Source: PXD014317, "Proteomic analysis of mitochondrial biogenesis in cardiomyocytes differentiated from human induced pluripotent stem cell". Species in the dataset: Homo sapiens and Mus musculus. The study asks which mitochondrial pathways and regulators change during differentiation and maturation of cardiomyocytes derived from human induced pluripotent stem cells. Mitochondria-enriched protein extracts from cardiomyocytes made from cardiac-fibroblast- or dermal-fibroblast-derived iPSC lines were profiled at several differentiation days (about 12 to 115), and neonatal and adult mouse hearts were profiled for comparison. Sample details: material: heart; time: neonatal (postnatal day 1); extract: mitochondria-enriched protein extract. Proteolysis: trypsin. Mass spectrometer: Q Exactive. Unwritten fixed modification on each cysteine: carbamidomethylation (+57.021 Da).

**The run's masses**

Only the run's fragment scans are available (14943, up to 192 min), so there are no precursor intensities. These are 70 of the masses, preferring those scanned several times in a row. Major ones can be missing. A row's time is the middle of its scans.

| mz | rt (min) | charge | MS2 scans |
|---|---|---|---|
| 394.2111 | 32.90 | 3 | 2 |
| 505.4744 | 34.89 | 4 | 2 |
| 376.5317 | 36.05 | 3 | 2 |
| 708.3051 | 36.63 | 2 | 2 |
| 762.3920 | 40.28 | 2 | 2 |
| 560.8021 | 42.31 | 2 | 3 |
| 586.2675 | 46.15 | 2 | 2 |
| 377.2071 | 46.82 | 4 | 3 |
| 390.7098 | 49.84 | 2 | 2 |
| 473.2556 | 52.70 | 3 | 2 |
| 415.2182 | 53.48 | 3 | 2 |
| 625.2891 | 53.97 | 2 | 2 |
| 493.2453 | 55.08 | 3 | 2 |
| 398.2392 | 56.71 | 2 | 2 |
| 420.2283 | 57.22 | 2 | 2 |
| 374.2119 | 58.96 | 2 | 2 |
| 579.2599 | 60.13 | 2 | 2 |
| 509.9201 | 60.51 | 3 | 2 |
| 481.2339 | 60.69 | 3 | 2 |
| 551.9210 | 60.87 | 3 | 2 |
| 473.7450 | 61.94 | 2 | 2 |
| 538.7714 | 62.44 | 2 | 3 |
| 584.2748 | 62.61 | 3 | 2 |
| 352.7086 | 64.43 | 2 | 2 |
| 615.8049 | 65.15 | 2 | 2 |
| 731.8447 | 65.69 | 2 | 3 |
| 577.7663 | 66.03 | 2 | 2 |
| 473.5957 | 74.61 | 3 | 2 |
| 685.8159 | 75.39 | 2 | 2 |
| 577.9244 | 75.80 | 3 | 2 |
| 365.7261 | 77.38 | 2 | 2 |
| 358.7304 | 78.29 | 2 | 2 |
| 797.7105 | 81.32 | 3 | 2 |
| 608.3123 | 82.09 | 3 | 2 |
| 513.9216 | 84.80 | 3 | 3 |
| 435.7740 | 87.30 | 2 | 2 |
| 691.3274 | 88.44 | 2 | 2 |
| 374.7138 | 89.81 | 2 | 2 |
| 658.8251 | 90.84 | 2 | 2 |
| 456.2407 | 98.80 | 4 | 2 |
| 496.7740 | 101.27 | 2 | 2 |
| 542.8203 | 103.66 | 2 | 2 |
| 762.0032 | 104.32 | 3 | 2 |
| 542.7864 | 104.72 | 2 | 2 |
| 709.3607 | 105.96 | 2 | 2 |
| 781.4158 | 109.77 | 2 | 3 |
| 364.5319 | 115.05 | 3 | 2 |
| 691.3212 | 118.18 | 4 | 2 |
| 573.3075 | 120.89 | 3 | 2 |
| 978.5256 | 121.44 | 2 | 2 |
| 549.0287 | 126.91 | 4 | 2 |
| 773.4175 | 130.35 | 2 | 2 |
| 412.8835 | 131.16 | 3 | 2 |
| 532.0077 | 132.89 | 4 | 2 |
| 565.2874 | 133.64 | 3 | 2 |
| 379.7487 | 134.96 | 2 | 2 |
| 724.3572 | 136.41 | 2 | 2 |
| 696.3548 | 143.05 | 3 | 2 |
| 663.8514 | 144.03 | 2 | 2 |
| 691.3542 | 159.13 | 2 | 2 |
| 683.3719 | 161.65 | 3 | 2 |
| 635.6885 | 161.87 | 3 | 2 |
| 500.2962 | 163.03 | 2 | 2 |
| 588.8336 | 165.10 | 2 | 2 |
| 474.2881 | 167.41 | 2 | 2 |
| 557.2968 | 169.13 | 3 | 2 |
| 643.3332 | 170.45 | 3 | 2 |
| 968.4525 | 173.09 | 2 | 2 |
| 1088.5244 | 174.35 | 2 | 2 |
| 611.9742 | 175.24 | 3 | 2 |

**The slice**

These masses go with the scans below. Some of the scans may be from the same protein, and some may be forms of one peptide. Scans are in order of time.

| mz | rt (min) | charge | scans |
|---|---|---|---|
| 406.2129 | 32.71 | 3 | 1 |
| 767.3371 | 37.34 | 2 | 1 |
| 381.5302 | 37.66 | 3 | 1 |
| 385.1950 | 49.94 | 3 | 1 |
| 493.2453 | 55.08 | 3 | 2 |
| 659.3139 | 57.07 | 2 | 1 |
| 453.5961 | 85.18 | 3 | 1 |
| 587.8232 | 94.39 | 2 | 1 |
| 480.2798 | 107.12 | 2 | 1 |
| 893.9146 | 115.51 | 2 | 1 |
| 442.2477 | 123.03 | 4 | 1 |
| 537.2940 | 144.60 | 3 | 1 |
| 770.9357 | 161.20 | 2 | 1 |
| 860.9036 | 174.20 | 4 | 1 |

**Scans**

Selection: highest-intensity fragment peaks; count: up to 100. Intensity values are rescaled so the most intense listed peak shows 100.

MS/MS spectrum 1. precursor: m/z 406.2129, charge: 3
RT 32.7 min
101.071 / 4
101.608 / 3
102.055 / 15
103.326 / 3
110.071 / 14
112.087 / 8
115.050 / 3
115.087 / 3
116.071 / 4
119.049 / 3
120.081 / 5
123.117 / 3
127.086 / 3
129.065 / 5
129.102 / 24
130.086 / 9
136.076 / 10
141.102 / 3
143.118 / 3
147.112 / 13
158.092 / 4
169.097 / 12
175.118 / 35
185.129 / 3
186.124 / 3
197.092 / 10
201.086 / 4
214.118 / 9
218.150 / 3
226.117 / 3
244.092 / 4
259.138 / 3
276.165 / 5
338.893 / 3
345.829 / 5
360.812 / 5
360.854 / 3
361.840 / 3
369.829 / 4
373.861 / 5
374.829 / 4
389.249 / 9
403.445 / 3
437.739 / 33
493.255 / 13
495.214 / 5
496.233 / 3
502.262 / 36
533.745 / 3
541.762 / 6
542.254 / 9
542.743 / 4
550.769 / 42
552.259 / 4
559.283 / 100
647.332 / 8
Marked peaks:
- y1 +R, 175.118
- y2 +T, 276.165
- y3 +L, 389.249
- y5 +EE, 647.332
- y7(2+) +AR, 437.739
- y8(2+) +E, 502.262
- y9(2+) +N, 559.283
- b2 +VN, 214.118
- y1-NH3, 158.092
- y2-NH3, 259.138
- y8-H2O(2+), 493.255
- y9-NH3(2+), 550.769
- b2-NH3, 197.092
- a2, 186.124
- int EA, 201.086
- int NE, 244.092
- imm(E), 102.055
- imm(R-NH3), 112.087
Rank 1: VNEAREELTR
Match confidence: 99%

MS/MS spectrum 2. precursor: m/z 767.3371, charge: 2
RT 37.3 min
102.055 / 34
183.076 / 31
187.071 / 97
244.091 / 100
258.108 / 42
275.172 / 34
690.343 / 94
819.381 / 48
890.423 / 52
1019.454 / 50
Marked peaks:
- y6, 690.343
- b2 +AD, 187.071
Rank 1: ADNKDADNKDADNK
Match confidence: 60%

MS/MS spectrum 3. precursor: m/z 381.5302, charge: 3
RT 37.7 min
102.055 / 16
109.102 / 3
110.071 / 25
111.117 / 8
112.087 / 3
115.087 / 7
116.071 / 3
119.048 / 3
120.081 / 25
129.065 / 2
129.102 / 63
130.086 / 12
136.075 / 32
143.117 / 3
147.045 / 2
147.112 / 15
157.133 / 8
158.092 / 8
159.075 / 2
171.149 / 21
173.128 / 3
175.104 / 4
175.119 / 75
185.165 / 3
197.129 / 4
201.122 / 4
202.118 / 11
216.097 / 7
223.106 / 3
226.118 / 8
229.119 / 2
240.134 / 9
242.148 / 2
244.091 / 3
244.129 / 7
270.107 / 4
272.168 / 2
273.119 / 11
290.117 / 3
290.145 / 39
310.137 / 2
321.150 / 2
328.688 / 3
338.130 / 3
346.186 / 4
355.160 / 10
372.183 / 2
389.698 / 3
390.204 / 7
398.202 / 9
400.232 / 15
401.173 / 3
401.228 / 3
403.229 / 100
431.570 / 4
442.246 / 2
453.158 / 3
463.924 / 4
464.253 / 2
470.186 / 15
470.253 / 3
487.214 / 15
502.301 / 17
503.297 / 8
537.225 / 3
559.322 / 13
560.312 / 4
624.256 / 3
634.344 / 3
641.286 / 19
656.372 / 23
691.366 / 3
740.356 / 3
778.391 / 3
Marked peaks:
- y1 +R, 175.119
- y2 +D, 290.145
- y3 +L, 403.229
- y3(2+), 202.118
- y4 +V, 502.301
- b5, 641.286
- b6 +V, 740.356
- y1-NH3, 158.092
- y2-NH3, 273.119
- int SL-CO, 173.128
- int SL, 201.122
- int LD, 229.119
- imm(R-NH3), 112.087
- imm(Y), 136.075
Rank 1: NYYSLVLDR
Match confidence: 50%
Competing matches: PGAEQTGIQNK (prob. 20%)

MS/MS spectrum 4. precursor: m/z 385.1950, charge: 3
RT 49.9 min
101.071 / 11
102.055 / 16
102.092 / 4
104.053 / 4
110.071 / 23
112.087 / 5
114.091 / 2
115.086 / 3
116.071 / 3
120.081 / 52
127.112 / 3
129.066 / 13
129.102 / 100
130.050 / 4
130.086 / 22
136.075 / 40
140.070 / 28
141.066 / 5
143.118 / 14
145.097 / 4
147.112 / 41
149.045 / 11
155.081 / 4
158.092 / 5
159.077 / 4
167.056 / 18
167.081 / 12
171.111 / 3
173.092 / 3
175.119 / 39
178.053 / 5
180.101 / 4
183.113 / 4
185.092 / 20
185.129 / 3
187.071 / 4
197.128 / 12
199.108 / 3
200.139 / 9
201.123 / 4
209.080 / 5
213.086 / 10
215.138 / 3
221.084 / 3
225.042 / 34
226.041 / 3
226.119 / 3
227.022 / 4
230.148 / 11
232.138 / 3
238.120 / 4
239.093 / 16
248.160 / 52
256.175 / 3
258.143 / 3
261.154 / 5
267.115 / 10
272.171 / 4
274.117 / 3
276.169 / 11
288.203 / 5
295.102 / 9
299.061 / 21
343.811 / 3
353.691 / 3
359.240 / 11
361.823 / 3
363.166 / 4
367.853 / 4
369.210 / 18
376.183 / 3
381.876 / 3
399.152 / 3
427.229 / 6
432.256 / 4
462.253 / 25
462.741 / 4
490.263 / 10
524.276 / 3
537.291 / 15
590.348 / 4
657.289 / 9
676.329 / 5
Marked peaks:
- y1 +K, 147.112
- y2 +T, 248.160
- y4 +VD, 462.253
- y5 +K, 590.348
- y6(2+) +F, 369.210
- y1-H2O, 129.102
- y1-NH3, 130.086
- y2-H2O, 230.148
- y2-NH3(2+), 116.071
- y3-H2O(2+), 173.092
- b2-H2O, 213.086
- b4-H2O, 399.152
- a1, 102.055
- int DFKV, 490.263
- imm(F), 120.081
Rank 1: ETADFKVDTK
Match confidence: 99%

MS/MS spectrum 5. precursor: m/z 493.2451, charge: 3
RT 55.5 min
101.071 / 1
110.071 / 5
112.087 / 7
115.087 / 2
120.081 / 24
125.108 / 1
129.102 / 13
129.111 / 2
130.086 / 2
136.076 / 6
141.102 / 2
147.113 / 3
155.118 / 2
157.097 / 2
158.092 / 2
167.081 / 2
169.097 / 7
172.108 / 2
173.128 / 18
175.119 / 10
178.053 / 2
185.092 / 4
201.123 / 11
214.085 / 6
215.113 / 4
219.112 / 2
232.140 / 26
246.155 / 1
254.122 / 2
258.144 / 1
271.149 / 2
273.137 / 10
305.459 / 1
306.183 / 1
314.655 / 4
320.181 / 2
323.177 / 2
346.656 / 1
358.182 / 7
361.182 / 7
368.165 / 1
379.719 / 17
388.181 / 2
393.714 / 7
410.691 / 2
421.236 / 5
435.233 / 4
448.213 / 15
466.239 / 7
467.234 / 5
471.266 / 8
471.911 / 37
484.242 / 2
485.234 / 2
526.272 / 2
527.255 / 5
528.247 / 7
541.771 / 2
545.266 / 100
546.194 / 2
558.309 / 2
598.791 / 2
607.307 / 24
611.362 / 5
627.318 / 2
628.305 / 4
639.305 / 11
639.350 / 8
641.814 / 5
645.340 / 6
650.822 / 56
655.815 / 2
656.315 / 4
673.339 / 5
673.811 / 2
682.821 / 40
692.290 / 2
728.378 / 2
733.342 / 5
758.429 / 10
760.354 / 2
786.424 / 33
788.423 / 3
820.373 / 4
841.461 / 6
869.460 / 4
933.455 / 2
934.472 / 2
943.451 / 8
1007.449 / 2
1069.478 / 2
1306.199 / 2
Marked peaks:
- y1 +R, 175.119
- y2 +G, 232.140
- y3 +E, 361.182
- y4 +S, 448.213
- y5 +P, 545.266
- y5(2+), 273.137
- y6(2+) +M(+15.99), 346.656
- y11(2+), 639.305
- y12(2+) +S, 682.821
- b2 +LS, 201.123
- b4 +NR, 471.266
- b6 +PA, 639.350
- b6(2+), 320.181
- b7 +F, 786.424
- b7(2+), 393.714
- b8 +M(+15.99), 933.455
- b8(2+), 467.234
- y1-NH3, 158.092
- y2-NH3, 215.113
- y5-H2O, 527.255
- y6-CH4SO, 628.305
- y6-CH4SO(2+), 314.655
- y11-CH4SO(2+), 607.307
- y12-CH4SO(2+), 650.822
- y12-H2O(2+), 673.811
- b8-CH4SO, 869.460
- a2, 173.128
- a6, 611.362
- a7, 758.429
- p-CH4SO(3+), 471.911
- int PA-CO, 141.102
- int PS-CO, 157.097
- int PS-H2O, 167.081
- int PA, 169.097
- int PS, 185.092
- int AF, 219.112
- int NR, 271.149
- int SNR, 358.182
- imm(R-NH3), 112.087
- imm(F), 120.081
Rank 1: LSNRPAFM(+15.99)PSEGR
Match confidence: 99%

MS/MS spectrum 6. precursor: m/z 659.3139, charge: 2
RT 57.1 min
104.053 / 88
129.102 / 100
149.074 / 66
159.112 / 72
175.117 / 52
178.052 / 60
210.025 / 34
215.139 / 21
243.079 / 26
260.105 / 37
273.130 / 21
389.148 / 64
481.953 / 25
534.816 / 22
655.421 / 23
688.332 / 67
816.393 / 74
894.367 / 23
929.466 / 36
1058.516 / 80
Marked peaks:
- y1 +R, 175.117
- y6, 688.332
- y7 +Q, 816.393
- y8 +L, 929.466
- y9 +E, 1058.516
- b2 +MQ, 260.105
- b3 +E, 389.148
- b2-NH3, 243.079
- imm(M), 104.053
Rank 1: MQELQEAQNAR
Match confidence: 99%

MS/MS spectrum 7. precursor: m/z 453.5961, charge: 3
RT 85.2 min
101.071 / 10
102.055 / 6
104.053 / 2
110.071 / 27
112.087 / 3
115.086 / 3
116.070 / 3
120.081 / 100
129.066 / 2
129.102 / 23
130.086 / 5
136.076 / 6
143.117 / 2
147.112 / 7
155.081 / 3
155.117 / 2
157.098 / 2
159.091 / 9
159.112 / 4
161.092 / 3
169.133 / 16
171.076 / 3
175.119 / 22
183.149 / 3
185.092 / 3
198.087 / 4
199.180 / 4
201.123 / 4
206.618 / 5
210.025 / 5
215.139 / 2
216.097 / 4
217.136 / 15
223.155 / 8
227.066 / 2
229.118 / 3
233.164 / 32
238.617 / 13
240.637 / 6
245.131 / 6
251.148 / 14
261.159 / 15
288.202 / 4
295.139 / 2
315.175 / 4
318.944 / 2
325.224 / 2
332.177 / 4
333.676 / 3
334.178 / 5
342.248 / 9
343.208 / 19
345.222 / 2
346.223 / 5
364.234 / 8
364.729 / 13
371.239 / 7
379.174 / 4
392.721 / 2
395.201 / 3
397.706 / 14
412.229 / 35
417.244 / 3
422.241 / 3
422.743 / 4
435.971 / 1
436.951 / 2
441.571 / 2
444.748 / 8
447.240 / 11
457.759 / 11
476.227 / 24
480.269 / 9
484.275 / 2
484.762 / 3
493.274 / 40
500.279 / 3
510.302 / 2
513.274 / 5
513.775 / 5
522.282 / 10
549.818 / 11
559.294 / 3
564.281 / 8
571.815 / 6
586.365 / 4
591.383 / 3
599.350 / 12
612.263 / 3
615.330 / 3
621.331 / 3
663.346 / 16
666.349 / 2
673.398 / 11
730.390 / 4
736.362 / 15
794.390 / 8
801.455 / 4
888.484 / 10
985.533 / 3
Marked peaks:
- y1 +R, 175.119
- y3 +PV, 371.239
- y5 +SK, 586.365
- y6 +S, 673.398
- y7 +Q, 801.455
- y8 +S, 888.484
- y8(2+), 444.748
- y9 +P, 985.533
- y9(2+), 493.274
- y10(2+) +L, 549.818
- b2 +FL, 261.159
- y7-NH3(2+), 392.721
- y9-NH3(2+), 484.762
- a2, 233.164
- int KPV, 325.224
- imm(Q), 101.071
- imm(R-NH3), 112.087
- imm(F), 120.081
Rank 1: FLLPSQSSKPVR
Match confidence: 99%

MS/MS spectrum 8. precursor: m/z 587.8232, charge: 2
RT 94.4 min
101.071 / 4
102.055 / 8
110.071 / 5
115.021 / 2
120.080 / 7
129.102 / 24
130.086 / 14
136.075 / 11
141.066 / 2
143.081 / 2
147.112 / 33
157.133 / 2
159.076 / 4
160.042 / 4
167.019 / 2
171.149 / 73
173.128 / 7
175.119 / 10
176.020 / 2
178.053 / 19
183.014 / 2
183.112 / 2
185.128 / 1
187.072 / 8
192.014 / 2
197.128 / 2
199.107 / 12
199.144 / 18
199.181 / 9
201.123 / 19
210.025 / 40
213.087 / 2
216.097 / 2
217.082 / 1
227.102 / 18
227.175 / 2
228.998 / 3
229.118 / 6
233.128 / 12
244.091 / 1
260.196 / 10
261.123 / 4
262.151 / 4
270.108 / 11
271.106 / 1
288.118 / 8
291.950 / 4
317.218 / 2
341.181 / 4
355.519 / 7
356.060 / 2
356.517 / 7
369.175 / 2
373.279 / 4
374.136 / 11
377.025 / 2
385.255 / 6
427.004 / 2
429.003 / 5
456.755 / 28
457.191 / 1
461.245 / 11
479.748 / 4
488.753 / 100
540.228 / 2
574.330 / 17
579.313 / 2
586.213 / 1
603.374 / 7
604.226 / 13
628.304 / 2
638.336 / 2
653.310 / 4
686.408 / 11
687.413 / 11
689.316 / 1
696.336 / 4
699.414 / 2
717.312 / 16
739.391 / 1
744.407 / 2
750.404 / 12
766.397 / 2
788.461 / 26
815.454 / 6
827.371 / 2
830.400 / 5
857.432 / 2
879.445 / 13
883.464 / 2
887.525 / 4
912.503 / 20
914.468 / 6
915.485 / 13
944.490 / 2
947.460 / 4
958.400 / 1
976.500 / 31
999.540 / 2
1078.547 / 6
Marked peaks:
- y1 +R, 175.119
- y2 +S, 262.151
- y4 +AQ, 461.245
- y5 +L, 574.330
- y6 +I, 687.413
- y7 +T, 788.461
- y8 +V, 887.525
- b2 +GE, 187.072
- b3 +T, 288.118
- b3-H2O, 270.108
- b4-H2O, 369.175
- a2, 159.076
- p-NH3(2+), 579.313
- imm(Q), 101.071
- imm(E), 102.055
Rank 1: GETVTILAQSR
Match confidence: 90%
Another precursor seems to contribute: VVPEM(+15.99)TEILK [z=2] - y1 147.112, b2 199.144, y2 260.196, y3 373.279, y5 603.374, y6 750.404, y7 879.445, y8 976.500

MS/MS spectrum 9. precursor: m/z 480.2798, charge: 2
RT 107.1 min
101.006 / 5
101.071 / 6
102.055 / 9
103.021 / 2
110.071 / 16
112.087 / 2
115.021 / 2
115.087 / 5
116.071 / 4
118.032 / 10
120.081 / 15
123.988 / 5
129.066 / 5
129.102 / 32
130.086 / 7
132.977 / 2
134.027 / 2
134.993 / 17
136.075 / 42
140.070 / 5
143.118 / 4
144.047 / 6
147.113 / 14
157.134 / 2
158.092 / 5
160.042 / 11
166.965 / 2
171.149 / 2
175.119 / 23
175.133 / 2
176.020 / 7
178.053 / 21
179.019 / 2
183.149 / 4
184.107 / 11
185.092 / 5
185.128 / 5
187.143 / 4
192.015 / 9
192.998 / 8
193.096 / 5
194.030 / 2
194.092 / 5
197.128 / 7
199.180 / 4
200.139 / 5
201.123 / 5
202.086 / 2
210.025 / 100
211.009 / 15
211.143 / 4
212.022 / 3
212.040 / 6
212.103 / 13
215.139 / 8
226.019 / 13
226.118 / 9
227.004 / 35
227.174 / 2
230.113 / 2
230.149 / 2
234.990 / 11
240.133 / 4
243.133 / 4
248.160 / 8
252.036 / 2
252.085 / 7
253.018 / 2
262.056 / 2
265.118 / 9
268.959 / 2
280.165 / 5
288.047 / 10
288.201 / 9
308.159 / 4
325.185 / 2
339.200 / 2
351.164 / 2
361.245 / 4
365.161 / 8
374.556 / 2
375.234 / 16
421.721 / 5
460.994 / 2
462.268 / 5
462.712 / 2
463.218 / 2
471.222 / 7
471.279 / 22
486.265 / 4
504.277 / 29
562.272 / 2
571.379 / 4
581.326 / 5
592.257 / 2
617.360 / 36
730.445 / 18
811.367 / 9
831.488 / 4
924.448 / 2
Marked peaks:
- y1 +R, 175.119
- y2 +I, 288.201
- y3 +S, 375.234
- y4 +E, 504.277
- y5 +L, 617.360
- y6 +I, 730.445
- y7 +T, 831.488
- b2 +QT, 230.113
- y1-NH3, 158.092
- y4-H2O, 486.265
- b2-H2O, 212.103
- b3-H2O, 325.185
- a1, 101.071
- p-H2O(2+), 471.279
- imm(E), 102.055
- imm(R-NH3), 112.087
Rank 1: QTILESIR
Match confidence: 99%

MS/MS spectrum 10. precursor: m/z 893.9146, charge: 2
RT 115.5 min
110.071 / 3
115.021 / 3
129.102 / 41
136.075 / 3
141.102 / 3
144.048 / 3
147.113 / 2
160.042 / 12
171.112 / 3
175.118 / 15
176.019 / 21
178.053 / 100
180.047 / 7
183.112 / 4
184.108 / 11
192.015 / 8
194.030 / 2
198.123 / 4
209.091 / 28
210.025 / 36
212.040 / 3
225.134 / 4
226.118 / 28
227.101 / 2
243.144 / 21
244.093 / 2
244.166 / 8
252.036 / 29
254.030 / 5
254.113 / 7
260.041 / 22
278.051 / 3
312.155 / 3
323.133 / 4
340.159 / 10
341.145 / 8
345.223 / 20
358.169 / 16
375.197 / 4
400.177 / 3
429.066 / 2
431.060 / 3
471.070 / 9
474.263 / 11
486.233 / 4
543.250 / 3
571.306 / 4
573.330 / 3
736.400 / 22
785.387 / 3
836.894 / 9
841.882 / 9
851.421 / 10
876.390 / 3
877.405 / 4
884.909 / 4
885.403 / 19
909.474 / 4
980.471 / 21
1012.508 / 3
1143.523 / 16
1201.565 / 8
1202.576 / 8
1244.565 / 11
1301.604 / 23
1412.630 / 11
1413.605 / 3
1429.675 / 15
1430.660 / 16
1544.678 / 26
Marked peaks:
- y1 +R, 175.118
- y3 +GL, 345.223
- y4 +E, 474.263
- y5 +V, 573.330
- y6 +Y, 736.400
- y7 +D, 851.421
- y8 +E, 980.471
- y9 +Y, 1143.523
- y10 +T, 1244.565
- y11 +G, 1301.604
- y12 +Q, 1429.675
- y13 +D, 1544.678
- y14(2+) +K, 836.894
- b2 +NK, 243.144
- b3 +D, 358.169
- b4 +Q, 486.233
- b5 +G, 543.250
- y12-NH3, 1412.630
- b2-H2O, 225.134
- b2-NH3, 226.118
- b3-H2O, 340.159
- b3-NH3, 341.145
- p-H2O(2+), 884.909
- p-NH3(2+), 885.403
- int GL, 171.112
- int DQ, 244.093
- imm(Y), 136.075
Rank 1: NKDQGTYEDYVEGLR
Match confidence: 99%

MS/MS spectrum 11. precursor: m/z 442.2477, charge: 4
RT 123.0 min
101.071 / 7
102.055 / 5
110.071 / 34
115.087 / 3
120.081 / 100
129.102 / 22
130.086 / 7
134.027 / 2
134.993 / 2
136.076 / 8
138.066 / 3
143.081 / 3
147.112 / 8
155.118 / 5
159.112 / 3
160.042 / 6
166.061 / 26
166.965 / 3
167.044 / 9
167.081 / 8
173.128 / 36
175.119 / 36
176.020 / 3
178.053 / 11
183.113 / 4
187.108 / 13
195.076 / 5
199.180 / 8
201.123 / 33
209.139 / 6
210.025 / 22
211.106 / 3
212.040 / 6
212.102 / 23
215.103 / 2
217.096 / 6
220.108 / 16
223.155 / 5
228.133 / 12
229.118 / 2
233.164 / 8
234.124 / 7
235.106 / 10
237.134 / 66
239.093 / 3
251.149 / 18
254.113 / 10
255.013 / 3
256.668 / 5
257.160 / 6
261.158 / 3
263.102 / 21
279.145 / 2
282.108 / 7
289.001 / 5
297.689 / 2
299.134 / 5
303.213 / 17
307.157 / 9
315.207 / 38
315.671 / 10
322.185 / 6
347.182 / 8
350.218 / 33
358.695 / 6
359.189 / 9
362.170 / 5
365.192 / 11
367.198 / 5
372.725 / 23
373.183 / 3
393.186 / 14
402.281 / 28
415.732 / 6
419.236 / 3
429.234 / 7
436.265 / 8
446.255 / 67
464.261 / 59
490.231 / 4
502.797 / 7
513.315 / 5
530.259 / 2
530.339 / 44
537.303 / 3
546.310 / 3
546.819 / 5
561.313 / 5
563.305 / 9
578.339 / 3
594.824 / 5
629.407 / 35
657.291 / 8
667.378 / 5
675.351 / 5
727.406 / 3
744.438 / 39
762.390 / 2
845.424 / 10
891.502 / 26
Marked peaks:
- y1 +R, 175.119
- y2 +K, 303.213
- y3 +V, 402.281
- y4 +Q, 530.339
- y5 +V, 629.407
- y5(2+), 315.207
- y6 +D, 744.438
- y6(2+), 372.725
- y7 +F, 891.502
- y7(2+), 446.255
- y8(2+) +L, 502.797
- y9(2+) +S, 546.310
- b2 +VH, 237.134
- b3 +I, 350.218
- b4 +N, 464.261
- b5 +P, 561.313
- b6 +N, 675.351
- b7 +S, 762.390
- y4-NH3, 513.315
- y4-NH3(2+), 257.160
- y6-NH3, 727.406
- y9-H2O(2+), 537.303
- y10-NH3(2+), 594.824
- b7-NH3(2+), 373.183
- b8-H2O(2+), 429.234
- a2, 209.139
- a4, 436.265
- int SL-CO, 173.128
- int SL-H2O, 183.113
- int DV-CO, 187.108
- int SL, 201.123
- int NP, 212.102
- int DV, 215.103
- int HI-CO, 223.155
- int IN, 228.133
- int LF-CO, 233.164
- int FD-CO, 235.106
- int HI, 251.149
- int LF, 261.158
- int FD, 263.102
- int PNS, 299.134
- int FDV, 362.170
- int HIN, 365.192
- int FDVQ, 490.231
- imm(Q), 101.071
- imm(H), 110.071
- imm(F), 120.081
Rank 1: VHINPNSLFDVQVKR
Match confidence: 99%

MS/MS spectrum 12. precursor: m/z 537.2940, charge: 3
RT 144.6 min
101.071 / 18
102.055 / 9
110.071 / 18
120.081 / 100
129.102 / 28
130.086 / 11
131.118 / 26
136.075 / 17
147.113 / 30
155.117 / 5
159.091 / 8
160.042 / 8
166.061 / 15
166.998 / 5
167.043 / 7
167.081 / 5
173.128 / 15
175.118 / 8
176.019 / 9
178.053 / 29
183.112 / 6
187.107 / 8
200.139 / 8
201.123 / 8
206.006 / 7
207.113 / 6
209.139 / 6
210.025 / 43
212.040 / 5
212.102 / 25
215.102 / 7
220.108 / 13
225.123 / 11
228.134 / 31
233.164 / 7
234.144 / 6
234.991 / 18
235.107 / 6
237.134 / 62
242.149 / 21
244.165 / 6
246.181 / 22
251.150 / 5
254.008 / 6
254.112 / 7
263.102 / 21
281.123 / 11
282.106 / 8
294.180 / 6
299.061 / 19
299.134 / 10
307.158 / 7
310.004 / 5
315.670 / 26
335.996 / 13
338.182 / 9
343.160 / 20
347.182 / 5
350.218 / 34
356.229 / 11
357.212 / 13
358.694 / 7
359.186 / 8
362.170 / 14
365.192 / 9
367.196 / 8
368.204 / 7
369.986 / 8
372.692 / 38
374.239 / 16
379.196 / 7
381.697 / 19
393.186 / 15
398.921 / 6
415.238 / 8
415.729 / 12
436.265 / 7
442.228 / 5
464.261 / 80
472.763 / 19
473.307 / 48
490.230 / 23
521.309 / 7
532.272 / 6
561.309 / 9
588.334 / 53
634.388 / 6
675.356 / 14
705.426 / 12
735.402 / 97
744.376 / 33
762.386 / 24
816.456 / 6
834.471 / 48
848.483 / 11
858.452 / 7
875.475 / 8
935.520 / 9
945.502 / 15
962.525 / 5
Relative to scan 11, the neutral mass is about 156.10 Da lighter. Recurring here: that scan's b2, b3, b4, b5, b6 and b7. Moved by the same mass: that scan's y2 to 147.113 (y1 here), y3 to 246.181 (y2 here), y4 to 374.239 (y3 here), y5 to 473.307 (y4 here), y6 to 588.334 (y5 here).
Marked peaks:
- y1 +K, 147.113
- y2 +V, 246.181
- y3 +Q, 374.239
- y4 +V, 473.307
- y5 +D, 588.334
- y6 +F, 735.402
- y6(2+), 368.204
- y7 +L, 848.483
- y8 +S, 935.520
- b2 +VH, 237.134
- b3 +I, 350.218
- b4 +N, 464.261
- b5 +P, 561.309
- b6 +N, 675.356
- b6(2+), 338.182
- b7 +S, 762.386
- b7(2+), 381.697
- b8 +L, 875.475
- y1-H2O, 129.102
- y1-NH3, 130.086
- y3-H2O, 356.229
- y3-NH3, 357.212
- b7-H2O, 744.376
- b7-H2O(2+), 372.692
- b8-NH3, 858.452
- a2, 209.139
- a4, 436.265
- int SL-CO, 173.128
- int SL-H2O, 183.112
- int DV-CO, 187.107
- int IN-CO, 200.139
- int SL, 201.123
- int NP, 212.102
- int DV, 215.102
- int IN, 228.134
- int FD-CO, 235.107
- int HI, 251.150
- int FD, 263.102
- int PNS-H2O, 281.123
- int PNS, 299.134
- int DVQ, 343.160
- int FDV, 362.170
- int HIN, 365.192
- int DVQV, 442.228
- int FDVQ, 490.230
- imm(Q), 101.071
- imm(H), 110.071
- imm(F), 120.081
Rank 1: VHINPNSLFDVQVK
Match confidence: 99%

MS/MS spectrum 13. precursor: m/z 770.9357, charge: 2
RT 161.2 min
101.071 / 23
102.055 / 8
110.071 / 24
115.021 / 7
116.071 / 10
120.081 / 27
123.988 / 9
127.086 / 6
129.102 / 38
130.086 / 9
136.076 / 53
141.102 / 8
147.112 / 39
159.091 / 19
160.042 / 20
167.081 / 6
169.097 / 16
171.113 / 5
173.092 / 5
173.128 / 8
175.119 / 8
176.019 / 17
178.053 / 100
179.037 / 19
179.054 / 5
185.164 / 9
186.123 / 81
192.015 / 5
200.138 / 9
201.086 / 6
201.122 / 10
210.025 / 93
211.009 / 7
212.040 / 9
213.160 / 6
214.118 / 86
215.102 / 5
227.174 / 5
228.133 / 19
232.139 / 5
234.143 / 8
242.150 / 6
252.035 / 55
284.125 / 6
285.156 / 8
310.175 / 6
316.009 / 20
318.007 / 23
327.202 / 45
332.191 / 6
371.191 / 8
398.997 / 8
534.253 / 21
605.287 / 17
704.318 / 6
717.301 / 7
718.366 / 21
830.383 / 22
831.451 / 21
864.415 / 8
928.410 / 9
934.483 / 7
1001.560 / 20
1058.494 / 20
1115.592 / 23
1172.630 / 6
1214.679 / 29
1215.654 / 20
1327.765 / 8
Marked peaks:
- y1 +K, 147.112
- y3 +GQ, 332.191
- y5 +SD, 534.253
- y6 +A, 605.287
- y7 +L, 718.366
- y8 +I, 831.451
- y10 +GL, 1001.560
- y11 +N, 1115.592
- y12 +V, 1214.679
- y13 +I, 1327.765
- b2 +NV, 214.118
- b3 +I, 327.202
- y1-H2O, 129.102
- y1-NH3, 130.086
- b3-NH3, 310.175
- a2, 186.123
- int NGL, 285.156
- imm(Q), 101.071
Rank 1: NVIVNGLILASDGQK
Match confidence: 99%

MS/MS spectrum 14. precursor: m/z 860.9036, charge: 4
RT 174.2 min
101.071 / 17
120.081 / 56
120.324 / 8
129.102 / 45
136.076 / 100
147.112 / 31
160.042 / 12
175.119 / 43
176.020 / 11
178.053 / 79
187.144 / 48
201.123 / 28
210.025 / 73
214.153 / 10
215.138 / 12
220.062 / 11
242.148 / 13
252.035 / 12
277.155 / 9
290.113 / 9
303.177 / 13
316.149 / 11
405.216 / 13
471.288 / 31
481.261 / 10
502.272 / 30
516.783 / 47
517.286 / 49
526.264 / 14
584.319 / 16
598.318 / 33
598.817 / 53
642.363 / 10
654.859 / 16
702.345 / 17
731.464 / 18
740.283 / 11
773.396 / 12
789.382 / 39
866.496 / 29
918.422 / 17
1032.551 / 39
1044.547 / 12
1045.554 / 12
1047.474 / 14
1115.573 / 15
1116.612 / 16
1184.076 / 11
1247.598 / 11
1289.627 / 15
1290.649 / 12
Marked peaks:
- y1 +R, 175.119
- y2 +Q, 303.177
- y4 +QA, 502.272
- y6 +AE, 702.345
- y7 +S, 789.382
- y8 +E, 918.422
- y9 +E, 1047.474
- b8(2+), 481.261
- b9 +A, 1032.551
- b9(2+), 516.783
- b10(2+) +Y, 598.318
- b11(2+) +L, 654.859
- imm(Q), 101.071
- imm(F), 120.081
- imm(Y), 136.076
- b9(2+) M+1, 517.286
Rank 1: AFIHHELLAYLYSSADQSSLM(+15.99)EESAEQAQR
Match confidence: 90%

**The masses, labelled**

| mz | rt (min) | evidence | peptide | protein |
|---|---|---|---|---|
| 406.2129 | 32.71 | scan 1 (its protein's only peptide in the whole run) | VNEAREELTR | Arf2 (rests on one peptide) |
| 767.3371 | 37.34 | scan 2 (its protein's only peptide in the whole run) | ADNKDADNKDADNK (uncertain) | Sbp, if the peptide is right (rests on one peptide) |
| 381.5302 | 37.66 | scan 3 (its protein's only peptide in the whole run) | NYYSLVLDR (uncertain) | PCDHA9, if the peptide is right (rests on one peptide) |
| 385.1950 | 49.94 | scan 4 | ETADFKVDTK | Flnb |
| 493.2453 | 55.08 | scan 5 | LSNRPAFM(+15.99)PSEGR | Actn4 (or a close relative) |
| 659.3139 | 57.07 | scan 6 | MQELQEAQNAR | Tjp2 |
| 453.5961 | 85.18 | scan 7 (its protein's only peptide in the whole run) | FLLPSQSSKPVR | Plekhf2 (rests on one peptide) |
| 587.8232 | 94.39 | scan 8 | GETVTILAQSR | Tjp2 |
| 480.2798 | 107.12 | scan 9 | QTILESIR | Atad3a |
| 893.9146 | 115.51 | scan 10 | NKDQGTYEDYVEGLR | Myl6 |
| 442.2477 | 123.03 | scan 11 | VHINPNSLFDVQVKR | Pygm |
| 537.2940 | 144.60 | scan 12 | VHINPNSLFDVQVK | Pygm |
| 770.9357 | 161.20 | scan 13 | NVIVNGLILASDGQK | Iars1 |
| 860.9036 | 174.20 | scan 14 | AFIHHELLAYLYSSADQSSLM(+15.99)EESAEQAQR | Dnm2 |

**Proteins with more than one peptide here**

- Scans 6 and 8: 2 peptides of Tight junction protein 2 (Tjp2, Q9Z0U1). These scans cover residues 561-571 and 1074-1084 of its 1167 residues.
- Scans 11 and 12: 2 peptides of Glycogen phosphorylase, muscle form (Pygm, Q9WUB3). These scans cover residues 556-570 of its 842 residues.